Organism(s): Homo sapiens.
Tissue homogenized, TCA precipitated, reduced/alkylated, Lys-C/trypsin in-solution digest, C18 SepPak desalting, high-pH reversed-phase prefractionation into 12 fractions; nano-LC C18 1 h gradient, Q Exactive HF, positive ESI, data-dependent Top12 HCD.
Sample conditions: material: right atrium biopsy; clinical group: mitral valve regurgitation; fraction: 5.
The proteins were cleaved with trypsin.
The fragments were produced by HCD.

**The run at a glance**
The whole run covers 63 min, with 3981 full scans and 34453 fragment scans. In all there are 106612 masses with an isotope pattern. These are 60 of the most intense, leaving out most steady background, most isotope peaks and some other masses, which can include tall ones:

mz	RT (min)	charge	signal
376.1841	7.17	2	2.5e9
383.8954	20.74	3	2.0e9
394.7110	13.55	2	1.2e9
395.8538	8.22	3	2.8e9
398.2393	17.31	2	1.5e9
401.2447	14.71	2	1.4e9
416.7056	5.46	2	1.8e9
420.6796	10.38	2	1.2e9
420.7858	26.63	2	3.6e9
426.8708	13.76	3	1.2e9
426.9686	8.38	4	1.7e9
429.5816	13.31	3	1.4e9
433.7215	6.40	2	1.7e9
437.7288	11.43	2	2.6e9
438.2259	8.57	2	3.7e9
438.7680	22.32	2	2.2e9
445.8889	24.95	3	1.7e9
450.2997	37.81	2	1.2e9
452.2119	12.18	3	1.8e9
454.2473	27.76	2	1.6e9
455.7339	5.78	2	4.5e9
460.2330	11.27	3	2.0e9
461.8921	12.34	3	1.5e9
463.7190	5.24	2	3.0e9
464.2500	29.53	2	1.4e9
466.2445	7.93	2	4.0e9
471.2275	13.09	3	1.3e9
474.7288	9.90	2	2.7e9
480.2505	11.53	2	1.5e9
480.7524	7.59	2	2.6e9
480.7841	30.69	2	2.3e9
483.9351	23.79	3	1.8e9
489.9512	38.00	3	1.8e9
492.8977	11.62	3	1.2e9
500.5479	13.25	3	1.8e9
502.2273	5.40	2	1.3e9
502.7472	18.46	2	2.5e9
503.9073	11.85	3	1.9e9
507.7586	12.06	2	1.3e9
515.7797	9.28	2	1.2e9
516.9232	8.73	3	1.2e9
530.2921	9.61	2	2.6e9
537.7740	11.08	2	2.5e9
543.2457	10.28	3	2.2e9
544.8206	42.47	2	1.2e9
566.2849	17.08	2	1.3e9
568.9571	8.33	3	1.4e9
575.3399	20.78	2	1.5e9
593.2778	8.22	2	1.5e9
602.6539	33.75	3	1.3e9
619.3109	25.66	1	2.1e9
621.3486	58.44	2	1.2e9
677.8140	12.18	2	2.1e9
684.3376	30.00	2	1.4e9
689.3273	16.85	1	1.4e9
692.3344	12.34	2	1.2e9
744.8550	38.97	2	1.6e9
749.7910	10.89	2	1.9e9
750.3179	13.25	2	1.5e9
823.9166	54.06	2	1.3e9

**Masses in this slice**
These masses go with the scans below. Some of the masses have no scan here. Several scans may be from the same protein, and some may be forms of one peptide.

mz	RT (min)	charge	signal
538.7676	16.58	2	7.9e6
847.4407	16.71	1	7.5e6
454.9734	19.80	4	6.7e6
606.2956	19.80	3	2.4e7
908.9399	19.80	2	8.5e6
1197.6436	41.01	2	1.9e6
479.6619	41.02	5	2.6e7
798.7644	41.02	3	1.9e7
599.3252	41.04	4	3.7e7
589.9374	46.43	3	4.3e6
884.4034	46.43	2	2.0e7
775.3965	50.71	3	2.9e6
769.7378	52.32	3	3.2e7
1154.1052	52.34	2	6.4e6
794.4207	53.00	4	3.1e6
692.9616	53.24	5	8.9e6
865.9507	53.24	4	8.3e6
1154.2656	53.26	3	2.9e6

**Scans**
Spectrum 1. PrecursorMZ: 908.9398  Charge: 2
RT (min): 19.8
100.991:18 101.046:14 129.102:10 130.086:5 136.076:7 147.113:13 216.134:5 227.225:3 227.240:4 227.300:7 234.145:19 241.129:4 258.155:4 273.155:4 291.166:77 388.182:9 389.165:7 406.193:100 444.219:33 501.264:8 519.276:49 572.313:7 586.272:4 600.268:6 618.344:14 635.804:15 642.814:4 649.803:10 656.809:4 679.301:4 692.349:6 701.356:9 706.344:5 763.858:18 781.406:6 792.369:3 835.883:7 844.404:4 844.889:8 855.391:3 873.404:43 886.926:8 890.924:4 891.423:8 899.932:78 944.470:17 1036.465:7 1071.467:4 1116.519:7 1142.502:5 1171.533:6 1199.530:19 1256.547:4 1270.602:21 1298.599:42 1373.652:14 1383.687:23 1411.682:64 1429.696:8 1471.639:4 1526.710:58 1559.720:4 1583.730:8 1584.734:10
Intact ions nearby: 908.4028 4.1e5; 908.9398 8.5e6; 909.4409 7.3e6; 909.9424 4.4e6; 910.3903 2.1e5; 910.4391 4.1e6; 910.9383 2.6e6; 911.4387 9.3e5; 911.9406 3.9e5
Fragment assignments: y1 +K 147.113, y2 +S 234.145, y3 +G 291.166, y4 +N[+0.9840] 406.193, y5 +L 519.276, y6 +V 618.344, y7 +Y 781.406, y8 +Y 944.470, y10 +GD 1116.519, y12 +KE 1373.652, y14 +AD 1559.720, b2 +TR 258.155, b4 +AD 444.219, b5 +K 572.313, b6 +E 701.356, b8 +GD 873.404, b9 +Y 1036.465, b10 +Y 1199.530, b10^2 600.268, b11 +V 1298.599, b11^2 649.803, b12 +L 1411.682, b12^2 706.344, b13 +N[+0.9840] 1526.710, b13^2 763.858, b14 +G 1583.730, b14^2 792.369, b15^2 +S 835.883, y1-H2O 129.102, y1-NH3 130.086, y2-H2O 216.134, y3-H2O 273.155, y4-H2O 388.182, y4-NH3 389.165, y5-H2O 501.264, b2-NH3 241.129, b8-H2O 855.391, a10 1171.533, a11 1270.602, a12 1383.687, precursor-H2O^2 899.932, immonium Y 136.076, b14 M+1 1584.734
Match: TRADKEGDYYVLN[+0.9840]GSK
Chance of being right: 0.99
Protein: Short/branched chain specific acyl-CoA dehydrogenase, mitochondrial (ACADSB, P45954)

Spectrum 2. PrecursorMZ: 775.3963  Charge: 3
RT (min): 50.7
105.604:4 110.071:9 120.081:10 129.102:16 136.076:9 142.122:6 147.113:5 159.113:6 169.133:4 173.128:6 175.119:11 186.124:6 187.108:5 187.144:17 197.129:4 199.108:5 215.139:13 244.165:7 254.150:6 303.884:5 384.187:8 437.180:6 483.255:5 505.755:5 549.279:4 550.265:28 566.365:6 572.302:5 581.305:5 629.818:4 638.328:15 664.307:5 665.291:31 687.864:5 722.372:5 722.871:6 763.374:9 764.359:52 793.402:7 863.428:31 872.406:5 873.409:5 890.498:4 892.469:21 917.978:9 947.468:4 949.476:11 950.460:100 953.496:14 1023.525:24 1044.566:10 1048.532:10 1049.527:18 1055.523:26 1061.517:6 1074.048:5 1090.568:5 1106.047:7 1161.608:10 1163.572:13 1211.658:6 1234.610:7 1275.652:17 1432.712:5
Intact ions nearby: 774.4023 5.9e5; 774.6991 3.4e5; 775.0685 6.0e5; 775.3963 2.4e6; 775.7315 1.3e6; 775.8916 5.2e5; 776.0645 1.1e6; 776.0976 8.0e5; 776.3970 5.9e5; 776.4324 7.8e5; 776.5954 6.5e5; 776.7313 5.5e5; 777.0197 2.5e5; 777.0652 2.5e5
Fragment assignments: -
Match: no confident match

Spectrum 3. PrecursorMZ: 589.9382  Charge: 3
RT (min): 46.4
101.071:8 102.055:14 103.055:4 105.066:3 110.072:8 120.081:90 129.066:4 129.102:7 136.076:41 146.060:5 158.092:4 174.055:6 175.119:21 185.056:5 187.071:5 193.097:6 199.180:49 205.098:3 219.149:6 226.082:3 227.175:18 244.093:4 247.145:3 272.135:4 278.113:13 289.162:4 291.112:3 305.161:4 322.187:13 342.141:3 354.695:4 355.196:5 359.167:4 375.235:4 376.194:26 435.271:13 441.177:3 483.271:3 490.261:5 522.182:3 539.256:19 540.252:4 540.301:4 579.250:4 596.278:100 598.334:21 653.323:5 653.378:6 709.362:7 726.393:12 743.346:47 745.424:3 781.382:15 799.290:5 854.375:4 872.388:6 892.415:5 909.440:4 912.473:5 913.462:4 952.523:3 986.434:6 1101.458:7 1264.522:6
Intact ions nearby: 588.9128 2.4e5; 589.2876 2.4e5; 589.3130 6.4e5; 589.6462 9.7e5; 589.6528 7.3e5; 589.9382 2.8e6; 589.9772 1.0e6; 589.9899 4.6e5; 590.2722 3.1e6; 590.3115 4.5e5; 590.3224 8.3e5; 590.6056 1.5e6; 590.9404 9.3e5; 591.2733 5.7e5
Fragment assignments: y1 +R 175.119, y2 +N 289.162, y3 +S 376.194, y4 +Y 539.256, y5 +G 596.278, y6 +F 743.346, y7 +E 872.388, y8 +N 986.434, y9 +D 1101.458, y10 +Y 1264.522, b2 +LI 227.175, y1-NH3 158.092, y2-NH3 272.135, y3-NH3 359.167, y5-NH3 579.250, y7-H2O 854.375, a2 199.180, internal-FG 205.098, internal-NE-H2O 226.082, internal-NE 244.093, internal-SW[+3.9949] 278.113, internal-SW[+3.9949]Y 441.177, internal-YDNE 522.182, immonium E 102.055, immonium F 120.081, immonium Y 136.076
Match: LISW[+3.9949]YDNEFGYSNR
Chance of being right: 0.90
Protein: Glyceraldehyde-3-phosphate dehydrogenase (GAPDH, P04406)

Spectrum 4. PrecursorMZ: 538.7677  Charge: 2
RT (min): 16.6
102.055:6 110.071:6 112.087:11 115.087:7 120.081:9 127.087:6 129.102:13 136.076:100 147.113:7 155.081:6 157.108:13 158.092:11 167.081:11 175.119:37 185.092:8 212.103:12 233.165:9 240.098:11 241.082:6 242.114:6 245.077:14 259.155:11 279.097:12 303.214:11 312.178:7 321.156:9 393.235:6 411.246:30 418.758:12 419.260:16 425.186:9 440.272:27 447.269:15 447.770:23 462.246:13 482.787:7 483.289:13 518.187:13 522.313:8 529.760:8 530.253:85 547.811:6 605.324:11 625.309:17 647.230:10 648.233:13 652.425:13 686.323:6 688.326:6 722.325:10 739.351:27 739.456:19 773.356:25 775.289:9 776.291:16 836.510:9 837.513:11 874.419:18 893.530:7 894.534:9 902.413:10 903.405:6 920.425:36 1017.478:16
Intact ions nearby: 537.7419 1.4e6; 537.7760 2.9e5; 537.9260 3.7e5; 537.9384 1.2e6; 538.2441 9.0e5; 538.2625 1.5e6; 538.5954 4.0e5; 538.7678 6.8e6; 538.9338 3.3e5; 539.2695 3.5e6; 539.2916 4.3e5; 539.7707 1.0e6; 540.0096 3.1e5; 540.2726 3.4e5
Fragment assignments: y1 +R 175.119, y5 686.323, y6 +S 773.356, y7 +F 920.425, b4 462.246, b5 +Y 625.309, b6 +N 739.351, b7 +Y 902.413, y1-H2O 157.108, y1-NH3 158.092, y2-NH3 321.156, y7-NH3 903.405, b6-NH3 722.325, a7 874.419, precursor-H2O^2 529.760, precursor-NH3^2 530.253, immonium R-NH3 112.087, immonium F 120.081, immonium Y 136.076
Match: RFSAYNYR
Chance of being right: 0.99
Protein: LYR motif-containing protein 4 (LYRM4, Q9HD34)

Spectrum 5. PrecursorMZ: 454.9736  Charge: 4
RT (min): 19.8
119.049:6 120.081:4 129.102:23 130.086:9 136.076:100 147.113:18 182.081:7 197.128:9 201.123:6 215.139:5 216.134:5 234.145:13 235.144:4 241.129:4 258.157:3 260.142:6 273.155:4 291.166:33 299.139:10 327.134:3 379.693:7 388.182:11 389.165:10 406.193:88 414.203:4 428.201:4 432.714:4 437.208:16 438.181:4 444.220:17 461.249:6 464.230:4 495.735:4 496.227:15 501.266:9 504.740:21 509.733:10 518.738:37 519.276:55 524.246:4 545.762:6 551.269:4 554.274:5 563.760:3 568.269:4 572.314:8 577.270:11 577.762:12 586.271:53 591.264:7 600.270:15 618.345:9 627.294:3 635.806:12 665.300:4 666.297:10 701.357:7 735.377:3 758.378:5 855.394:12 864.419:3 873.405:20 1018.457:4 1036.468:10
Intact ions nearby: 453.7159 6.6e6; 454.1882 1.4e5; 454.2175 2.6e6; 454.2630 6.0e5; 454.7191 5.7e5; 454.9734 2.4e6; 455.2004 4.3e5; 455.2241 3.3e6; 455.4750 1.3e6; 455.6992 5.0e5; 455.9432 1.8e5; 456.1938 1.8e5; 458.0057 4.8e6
The same neutral mass as scan 1, at another charge and at about the same time. Recurring here: that scan's b9, b10^2, y1, y2, y3, y4, y5 and y6.
Fragment assignments: y1 +K 147.113, y2 +S 234.145, y3 +G 291.166, y4 +N[+0.9840] 406.193, y5 +L 519.276, y5^2 260.142, y6 +V 618.345, b2 +TR 258.157, b4 +AD 444.220, b5 +K 572.314, b6 +E 701.357, b7 +G 758.378, b7^2 379.693, b8 +D 873.405, b8^2 437.208, b9 +Y 1036.468, b9^2 518.738, b10^2 +Y 600.270, y1-H2O 129.102, y1-NH3 130.086, y2-H2O 216.134, y3-H2O 273.155, y4-H2O 388.182, y4-NH3 389.165, y5-H2O 501.266, y8-NH3^2 464.230, b2-NH3 241.129, b8-H2O 855.394, b8-H2O^2 428.201, b9-H2O 1018.457, b9-H2O^2 509.733, b10-H2O^2 591.264, internal-YY-CO 299.139, internal-YY 327.134, immonium Y 136.076
Match: TRADKEGDYYVLN[+0.9840]GSK
Chance of being right: 0.99
Protein: Short/branched chain specific acyl-CoA dehydrogenase, mitochondrial (ACADSB, P45954)

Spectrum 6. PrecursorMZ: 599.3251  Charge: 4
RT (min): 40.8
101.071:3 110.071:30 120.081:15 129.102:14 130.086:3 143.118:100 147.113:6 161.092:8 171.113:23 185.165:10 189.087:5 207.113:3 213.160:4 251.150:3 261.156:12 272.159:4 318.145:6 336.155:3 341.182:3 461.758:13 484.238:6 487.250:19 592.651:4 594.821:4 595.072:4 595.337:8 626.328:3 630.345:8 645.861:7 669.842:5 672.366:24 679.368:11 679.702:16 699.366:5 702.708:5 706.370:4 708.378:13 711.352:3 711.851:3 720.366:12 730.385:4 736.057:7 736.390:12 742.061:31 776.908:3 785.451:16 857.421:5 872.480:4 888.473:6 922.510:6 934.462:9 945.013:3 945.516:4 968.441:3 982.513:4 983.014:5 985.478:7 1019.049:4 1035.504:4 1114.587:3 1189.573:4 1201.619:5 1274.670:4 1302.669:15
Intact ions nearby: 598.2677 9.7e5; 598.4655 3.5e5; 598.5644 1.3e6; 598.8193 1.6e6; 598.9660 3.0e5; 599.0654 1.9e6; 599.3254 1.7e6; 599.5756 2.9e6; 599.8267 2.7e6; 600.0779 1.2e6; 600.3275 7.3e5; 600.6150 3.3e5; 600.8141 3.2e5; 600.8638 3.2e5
Fragment assignments: y1 +K 147.113, y2 +N 261.156, y4 +PE 487.250, y6 +GK 672.366, y7 +I 785.451, y8 +H 922.510, y8^2 461.758, y11^2 +PGL 595.337, y12^2 +T 645.861, y16^2 888.473, y16^3 592.651, y17^2 +L 945.013, y17^3 630.345, y18^3 +F 679.368, y19^3 +S 708.378, y20^3 +T 742.061, b2 +GI 171.113, b3 +T 272.159, b12 1302.669, y1-H2O 129.102, y1-NH3 130.086, b4-H2O 341.182, b18-H2O^2 945.516, a2 143.118, a12 1274.670, precursor-H2O^4 594.821, precursor-NH3^4 595.072, internal-TS-CO 161.092, internal-LV-CO 185.165, internal-TS 189.087, internal-LV 213.160, internal-LH 251.150, internal-TSF-H2O 318.145, internal-TSF 336.155, immonium H 110.071, immonium F 120.081, y18^3 M+1 679.702
Match: GITSFLVDRDTPGLHIGKPENK
Chance of being right: 0.99
Protein: Short/branched chain specific acyl-CoA dehydrogenase, mitochondrial (ACADSB, P45954)

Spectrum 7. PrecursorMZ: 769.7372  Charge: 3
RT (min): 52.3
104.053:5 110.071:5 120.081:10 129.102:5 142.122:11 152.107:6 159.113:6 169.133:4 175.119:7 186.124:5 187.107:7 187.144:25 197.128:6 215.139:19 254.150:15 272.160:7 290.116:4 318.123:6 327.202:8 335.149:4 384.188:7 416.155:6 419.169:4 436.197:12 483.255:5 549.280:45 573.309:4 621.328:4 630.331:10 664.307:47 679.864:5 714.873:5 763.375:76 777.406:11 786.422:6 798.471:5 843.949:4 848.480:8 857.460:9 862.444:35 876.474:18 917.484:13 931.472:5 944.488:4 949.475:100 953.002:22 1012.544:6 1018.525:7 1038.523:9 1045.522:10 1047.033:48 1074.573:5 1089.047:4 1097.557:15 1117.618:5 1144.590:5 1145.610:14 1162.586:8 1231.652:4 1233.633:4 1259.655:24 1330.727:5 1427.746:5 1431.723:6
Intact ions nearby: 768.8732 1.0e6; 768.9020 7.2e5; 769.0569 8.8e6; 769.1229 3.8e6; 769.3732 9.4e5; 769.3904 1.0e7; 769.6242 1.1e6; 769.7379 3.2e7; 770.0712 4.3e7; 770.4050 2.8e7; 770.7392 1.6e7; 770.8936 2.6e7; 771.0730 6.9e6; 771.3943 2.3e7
Fragment assignments: y1 +R 175.119, y2 +C[+57.0215] 335.149, y3 +T 436.197, y4 +L 549.280, y5 +D 664.307, y6 +V 763.375, y7 +V 862.444, y8 +S 949.475, y10 +NV 1162.586, y11 +A 1233.633, y13 +PT 1431.723, y15^2 +RV 843.949, y16^2 +F 917.484, y17^2 +A 953.002, y18^2 +M 1018.525, y19^2 +G 1047.033, y20^2 +T 1097.557, b2 +LT 215.139, b3 +G 272.160, b7 777.406, b8 +V 876.474, b10 +PT 1074.573, b11 +A 1145.610, b11^2 573.309, b12 +N 1259.655, b12^2 630.331, b13^2 +V 679.864, y2-NH3 318.123, y3-NH3 419.169, y8-H2O 931.472, y17-NH3^2 944.488, y19-NH3^2 1038.523, y20-NH3^2 1089.047, b2-H2O 197.128, b3-H2O 254.150, b12-H2O^2 621.328, b14-H2O 1427.746, b14-NH3^2 714.873, a2 187.144, a8 848.480, a11 1117.618, a12 1231.652, internal-VS-CO 159.113, internal-VS 187.107, internal-TGM 290.116, internal-PTAN 384.188, internal-PTANV 483.255, immonium M 104.053, immonium F 120.081
Match: LTGMAFRVPTANVSVVDLTC[+57.0215]R
Chance of being right: 0.99
Protein: Glyceraldehyde-3-phosphate dehydrogenase (GAPDH, P04406)

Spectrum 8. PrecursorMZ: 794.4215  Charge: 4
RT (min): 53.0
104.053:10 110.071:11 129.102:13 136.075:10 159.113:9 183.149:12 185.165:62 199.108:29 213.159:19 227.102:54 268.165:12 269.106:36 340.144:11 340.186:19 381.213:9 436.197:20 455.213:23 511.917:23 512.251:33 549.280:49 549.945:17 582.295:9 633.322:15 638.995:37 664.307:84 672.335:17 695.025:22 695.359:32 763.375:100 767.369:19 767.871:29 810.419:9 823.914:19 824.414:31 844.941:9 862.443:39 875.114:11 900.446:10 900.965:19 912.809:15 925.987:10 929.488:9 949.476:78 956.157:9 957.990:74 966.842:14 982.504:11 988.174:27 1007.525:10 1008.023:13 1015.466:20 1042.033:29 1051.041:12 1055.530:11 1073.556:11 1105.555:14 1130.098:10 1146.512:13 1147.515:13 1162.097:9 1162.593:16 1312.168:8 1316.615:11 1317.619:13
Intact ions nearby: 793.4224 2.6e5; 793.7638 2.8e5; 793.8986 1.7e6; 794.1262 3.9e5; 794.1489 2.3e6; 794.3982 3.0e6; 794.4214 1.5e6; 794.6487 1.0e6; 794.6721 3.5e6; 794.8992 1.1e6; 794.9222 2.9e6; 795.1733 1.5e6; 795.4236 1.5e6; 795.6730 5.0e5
Against scan 7, the neutral mass is about 867.47 Da heavier. The peaks in common include scan 7's y3, y4, y5, y6, y7, y8 and y10.
Fragment assignments: y3 +TC[+57.0215]R 436.197, y4 +L 549.280, y5 +D 664.307, y6 +V 763.375, y7 +V 862.443, y8 +S 949.476, y10 +NV 1162.593, y20^2 1105.555, y21^2 +L 1162.097, y24^2 +N[+0.9840]GK 1312.168, y24^3 875.114, y25^3 +L 912.809, y27^3 +PE 988.174, b2 +VI 213.159, y20-CH4SO^2 1073.556, y21-CH4SO^2 1130.098, a2 185.165, internal-IPE 340.186, internal-PELN[+0.9840] 455.213, immonium M 104.053
Match: VIPELN[+0.9840]GKLTGM[+15.9949]AFRVPTANVSVVDLTC[+57.0215]R
Chance of being right: 0.80
Protein: Glyceraldehyde-3-phosphate dehydrogenase (GAPDH, P04406), if the peptide is right

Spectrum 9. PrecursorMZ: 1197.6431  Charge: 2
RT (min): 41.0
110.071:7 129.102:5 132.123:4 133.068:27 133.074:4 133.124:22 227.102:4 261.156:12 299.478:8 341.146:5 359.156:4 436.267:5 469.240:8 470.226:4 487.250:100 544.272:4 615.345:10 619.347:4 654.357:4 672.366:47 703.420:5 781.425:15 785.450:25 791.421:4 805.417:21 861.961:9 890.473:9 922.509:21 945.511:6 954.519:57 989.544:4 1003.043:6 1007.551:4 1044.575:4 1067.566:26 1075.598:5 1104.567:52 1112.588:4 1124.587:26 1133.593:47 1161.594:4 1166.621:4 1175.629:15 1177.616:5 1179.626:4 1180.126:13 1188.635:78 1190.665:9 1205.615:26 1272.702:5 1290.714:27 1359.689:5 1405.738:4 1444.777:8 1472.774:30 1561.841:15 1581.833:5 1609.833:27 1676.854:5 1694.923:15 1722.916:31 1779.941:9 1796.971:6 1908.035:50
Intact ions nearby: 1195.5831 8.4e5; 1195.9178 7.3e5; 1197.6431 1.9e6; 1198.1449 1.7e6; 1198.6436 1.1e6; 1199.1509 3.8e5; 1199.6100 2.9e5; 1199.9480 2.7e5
The same neutral mass as scan 6, in a different charge state and at about the same time. Recurring here: scan 6's y2, y4, y6, y7 and y8.
Fragment assignments: y2 +NK 261.156, y4 +PE 487.250, y5 +K 615.345, y6 +G 672.366, y7 +I 785.450, y8 +H 922.509, y12 1290.714, y13 +D 1405.738, y14 +R 1561.841, y14^2 781.425, y15 +D 1676.854, y20^2 1112.588, b6 619.347, b9 +VDR 989.544, b10 +D 1104.567, b11 +T 1205.615, b13 +PG 1359.689, b14 +L 1472.774, b15 +H 1609.833, b15^2 805.417, b16 +I 1722.916, b16^2 861.961, b17 +G 1779.941, b17^2 890.473, b18 +K 1908.035, b18^2 954.519, b19^2 +P 1003.043, b20^2 +E 1067.566, b21^2 +N 1124.587, y1-H2O 129.102, y4-H2O 469.240, y4-NH3 470.226, y6-H2O 654.357, y12-H2O 1272.702, b18-H2O^2 945.511, a11 1177.616, a14 1444.777, a15 1581.833, a16 1694.923, precursor-H2O^2 1188.635, internal-PE 227.102, internal-PEN 341.146, internal-HIGK 436.267, immonium H 110.071
Match: GITSFLVDRDTPGLHIGKPENK
Chance of being right: 0.99
Protein: Short/branched chain specific acyl-CoA dehydrogenase, mitochondrial (ACADSB, P45954)

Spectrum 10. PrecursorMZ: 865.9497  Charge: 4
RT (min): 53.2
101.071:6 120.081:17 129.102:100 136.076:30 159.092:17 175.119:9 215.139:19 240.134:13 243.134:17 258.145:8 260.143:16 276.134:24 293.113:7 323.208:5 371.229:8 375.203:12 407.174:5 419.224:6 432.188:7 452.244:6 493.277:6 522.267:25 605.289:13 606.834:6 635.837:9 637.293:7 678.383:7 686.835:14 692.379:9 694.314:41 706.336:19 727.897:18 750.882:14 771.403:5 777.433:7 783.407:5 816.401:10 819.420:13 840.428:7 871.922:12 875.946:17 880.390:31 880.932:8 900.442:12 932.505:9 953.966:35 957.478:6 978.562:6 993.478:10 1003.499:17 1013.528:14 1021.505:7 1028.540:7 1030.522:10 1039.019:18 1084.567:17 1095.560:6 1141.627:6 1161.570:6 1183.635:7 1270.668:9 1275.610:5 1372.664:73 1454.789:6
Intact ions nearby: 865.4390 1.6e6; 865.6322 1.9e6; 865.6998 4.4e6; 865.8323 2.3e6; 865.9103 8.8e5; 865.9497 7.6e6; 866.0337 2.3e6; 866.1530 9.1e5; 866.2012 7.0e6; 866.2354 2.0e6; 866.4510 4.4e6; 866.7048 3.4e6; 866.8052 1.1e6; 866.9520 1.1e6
Fragment assignments: y1 +R 175.119, y4 +AFE 522.267, y5 +D 637.293, y6 +G 694.314, y7 +W 880.390, y8 +L 993.478, y10 +PA 1161.570, y12 +GG 1275.610, y13 +P 1372.664, y13^2 686.835, y14^2 +K 750.882, y15^2 +M 816.401, y17^2 +FQ 953.966, y18^2 +V 1003.499, y19^2 +A 1039.019, y20^2 +L 1095.560, y28^3 1030.522, b2 +LE 243.134, b3 +K 371.229, b9 978.562, b10 +Y 1141.627, b11 +E 1270.668, b11^2 635.837, b12^2 +L 692.379, b13 +A 1454.789, b13^2 727.897, b14^2 +V 777.433, y7-NH3^2 432.188, y16-NH3^2 871.922, b19-NH3^2 1084.567, a2 215.139, internal-EK-H2O 240.134, internal-EK 258.145, internal-MK 260.143, internal-FQ 276.134, internal-YE 293.113, internal-KPP 323.208, internal-VFQ 375.203, internal-FQM 407.174, internal-PGGPAL 493.277, immonium Q 101.071, immonium F 120.081, immonium Y 136.076, immonium W 159.092
Match: LEKPPKEGVYELAVFQMKPGGPALWGDAFER at M+1
Chance of being right: 0.99
Protein: Protein NipSnap homolog 3B (NIPSNAP3B, Q9BS92)

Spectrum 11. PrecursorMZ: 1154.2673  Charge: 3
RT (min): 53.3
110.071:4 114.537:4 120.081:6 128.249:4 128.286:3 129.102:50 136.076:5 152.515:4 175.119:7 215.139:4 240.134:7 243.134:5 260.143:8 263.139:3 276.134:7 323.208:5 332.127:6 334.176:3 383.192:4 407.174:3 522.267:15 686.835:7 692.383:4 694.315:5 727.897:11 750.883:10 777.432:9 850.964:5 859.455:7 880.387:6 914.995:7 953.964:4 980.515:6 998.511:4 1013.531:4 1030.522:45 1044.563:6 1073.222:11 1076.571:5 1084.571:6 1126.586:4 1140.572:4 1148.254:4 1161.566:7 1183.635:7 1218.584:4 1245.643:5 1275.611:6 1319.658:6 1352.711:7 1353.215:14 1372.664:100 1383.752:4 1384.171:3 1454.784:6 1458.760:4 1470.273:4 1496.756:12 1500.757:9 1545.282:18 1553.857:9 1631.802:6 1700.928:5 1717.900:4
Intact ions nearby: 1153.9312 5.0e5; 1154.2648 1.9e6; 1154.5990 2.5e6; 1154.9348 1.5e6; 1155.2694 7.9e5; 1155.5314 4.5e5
Fragment assignments: y1 +R 175.119, y4 +AFE 522.267, y6 +GD 694.315, y7 +W 880.387, y10 +PAL 1161.566, y11 +G 1218.584, y12 +G 1275.611, y13 +P 1372.664, y13^2 686.835, y14 +K 1500.757, y14^2 750.883, y15 +M 1631.802, y17^2 +FQ 953.964, y24^2 1319.658, y25^2 +E 1384.171, y27^2 +PK 1496.756, y28^2 +P 1545.282, y28^3 1030.522, y29^3 +K 1073.222, b2 +LE 243.134, b12 1383.752, b12^2 692.383, b13 +A 1454.784, b13^2 727.897, b14 +V 1553.857, b14^2 777.432, b15 +F 1700.928, b15^2 850.964, b16^2 +Q 914.995, b17^2 +M 980.515, b18^2 +K 1044.563, b19-NH3^2 1084.571, a2 215.139, precursor-NH3^3 1148.254, internal-MK 260.143, internal-VY 263.139, internal-FQ 276.134, internal-KPP 323.208, internal-FQM 407.174, immonium F 120.081, immonium Y 136.076
Match: LEKPPKEGVYELAVFQMKPGGPALWGDAFER at M+1
Chance of being right: 0.99
Protein: Protein NipSnap homolog 3B (NIPSNAP3B, Q9BS92)

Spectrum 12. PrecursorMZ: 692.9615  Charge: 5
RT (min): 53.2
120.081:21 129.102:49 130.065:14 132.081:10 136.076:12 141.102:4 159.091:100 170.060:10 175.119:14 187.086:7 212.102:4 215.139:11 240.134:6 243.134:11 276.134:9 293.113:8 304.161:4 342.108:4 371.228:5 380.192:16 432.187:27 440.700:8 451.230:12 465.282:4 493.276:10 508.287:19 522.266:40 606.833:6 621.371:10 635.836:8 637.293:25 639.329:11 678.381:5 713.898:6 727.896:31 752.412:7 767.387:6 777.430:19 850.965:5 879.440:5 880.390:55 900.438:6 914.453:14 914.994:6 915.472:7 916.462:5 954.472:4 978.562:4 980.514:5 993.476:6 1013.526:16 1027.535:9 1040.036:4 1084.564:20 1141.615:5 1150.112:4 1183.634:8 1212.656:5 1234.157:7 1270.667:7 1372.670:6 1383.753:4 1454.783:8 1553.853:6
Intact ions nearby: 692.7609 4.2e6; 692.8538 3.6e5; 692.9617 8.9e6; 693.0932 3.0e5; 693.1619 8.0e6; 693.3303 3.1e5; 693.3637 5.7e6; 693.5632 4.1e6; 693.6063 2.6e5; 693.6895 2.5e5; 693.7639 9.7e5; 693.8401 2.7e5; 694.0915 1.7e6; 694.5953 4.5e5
Fragment assignments: y1 +R 175.119, y2 +E 304.161, y3 +F 451.230, y4 +A 522.266, y5 +D 637.293, y7 +WG 880.390, y7^2 440.700, y8 +L 993.476, y13 1372.670, b2 +LE 243.134, b3 +K 371.228, b9 978.562, b10 +Y 1141.615, b11 +E 1270.667, b11^2 635.836, b12 +L 1383.753, b13 +A 1454.783, b13^2 727.896, b14 +V 1553.853, b14^2 777.430, b15^2 +F 850.965, b16^2 +Q 914.994, b17^2 +M 980.514, b21^2 1150.112, b23^2 +PA 1234.157, y7-NH3^2 432.187, a2 215.139, internal-PGG 212.102, internal-FQ 276.134, internal-YE 293.113, internal-PGGPA 380.192, internal-PGGPAL 493.276, immonium F 120.081, immonium Y 136.076, immonium W 159.091
Match: LEKPPKEGVYELAVFQMKPGGPALWGDAFER at M+1
Chance of being right: 0.99
Protein: Protein NipSnap homolog 3B (NIPSNAP3B, Q9BS92)

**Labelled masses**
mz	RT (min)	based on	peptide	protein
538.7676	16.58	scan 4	RFSAYNYR	LYRM4
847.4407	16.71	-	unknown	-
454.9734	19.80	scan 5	TRADKEGDYYVLN[+0.9840]GSK	ACADSB
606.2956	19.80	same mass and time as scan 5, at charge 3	TRADKEGDYYVLN[+0.9840]GSK	ACADSB
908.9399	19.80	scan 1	TRADKEGDYYVLN[+0.9840]GSK	ACADSB
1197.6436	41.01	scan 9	GITSFLVDRDTPGLHIGKPENK	ACADSB
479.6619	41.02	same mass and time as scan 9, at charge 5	GITSFLVDRDTPGLHIGKPENK	ACADSB
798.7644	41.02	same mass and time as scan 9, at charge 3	GITSFLVDRDTPGLHIGKPENK	ACADSB
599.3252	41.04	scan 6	GITSFLVDRDTPGLHIGKPENK	ACADSB
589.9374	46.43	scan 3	LISW[+3.9949]YDNEFGYSNR	GAPDH
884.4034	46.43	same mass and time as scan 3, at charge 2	LISW[+3.9949]YDNEFGYSNR	GAPDH
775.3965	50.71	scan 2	unknown	-
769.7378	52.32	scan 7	LTGMAFRVPTANVSVVDLTC[+57.0215]R	GAPDH
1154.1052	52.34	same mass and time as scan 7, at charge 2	LTGMAFRVPTANVSVVDLTC[+57.0215]R	GAPDH
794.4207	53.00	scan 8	VIPELN[+0.9840]GKLTGM[+15.9949]AFRVPTANVSVVDLTC[+57.0215]R (uncertain)	GAPDH, if the peptide is right
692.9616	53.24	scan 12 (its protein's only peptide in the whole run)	LEKPPKEGVYELAVFQMKPGGPALWGDAFER at M+1	NIPSNAP3B (rests on one peptide)
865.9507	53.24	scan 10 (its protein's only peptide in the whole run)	LEKPPKEGVYELAVFQMKPGGPALWGDAFER at M+1	NIPSNAP3B (rests on one peptide)
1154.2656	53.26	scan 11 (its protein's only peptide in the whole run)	LEKPPKEGVYELAVFQMKPGGPALWGDAFER at M+1	NIPSNAP3B (rests on one peptide)

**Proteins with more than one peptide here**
- Scans 1, 5, 6 and 9: 2 peptides of Short/branched chain specific acyl-CoA dehydrogenase, mitochondrial (ACADSB, P45954). These scans cover residues 190-205 and 231-252 of its 432 residues.
- Scans 3 and 7: 2 peptides of Glyceraldehyde-3-phosphate dehydrogenase (GAPDH, P04406). These scans cover residues 228-248 and 310-323 of its 335 residues. Scan 8 may belong here too.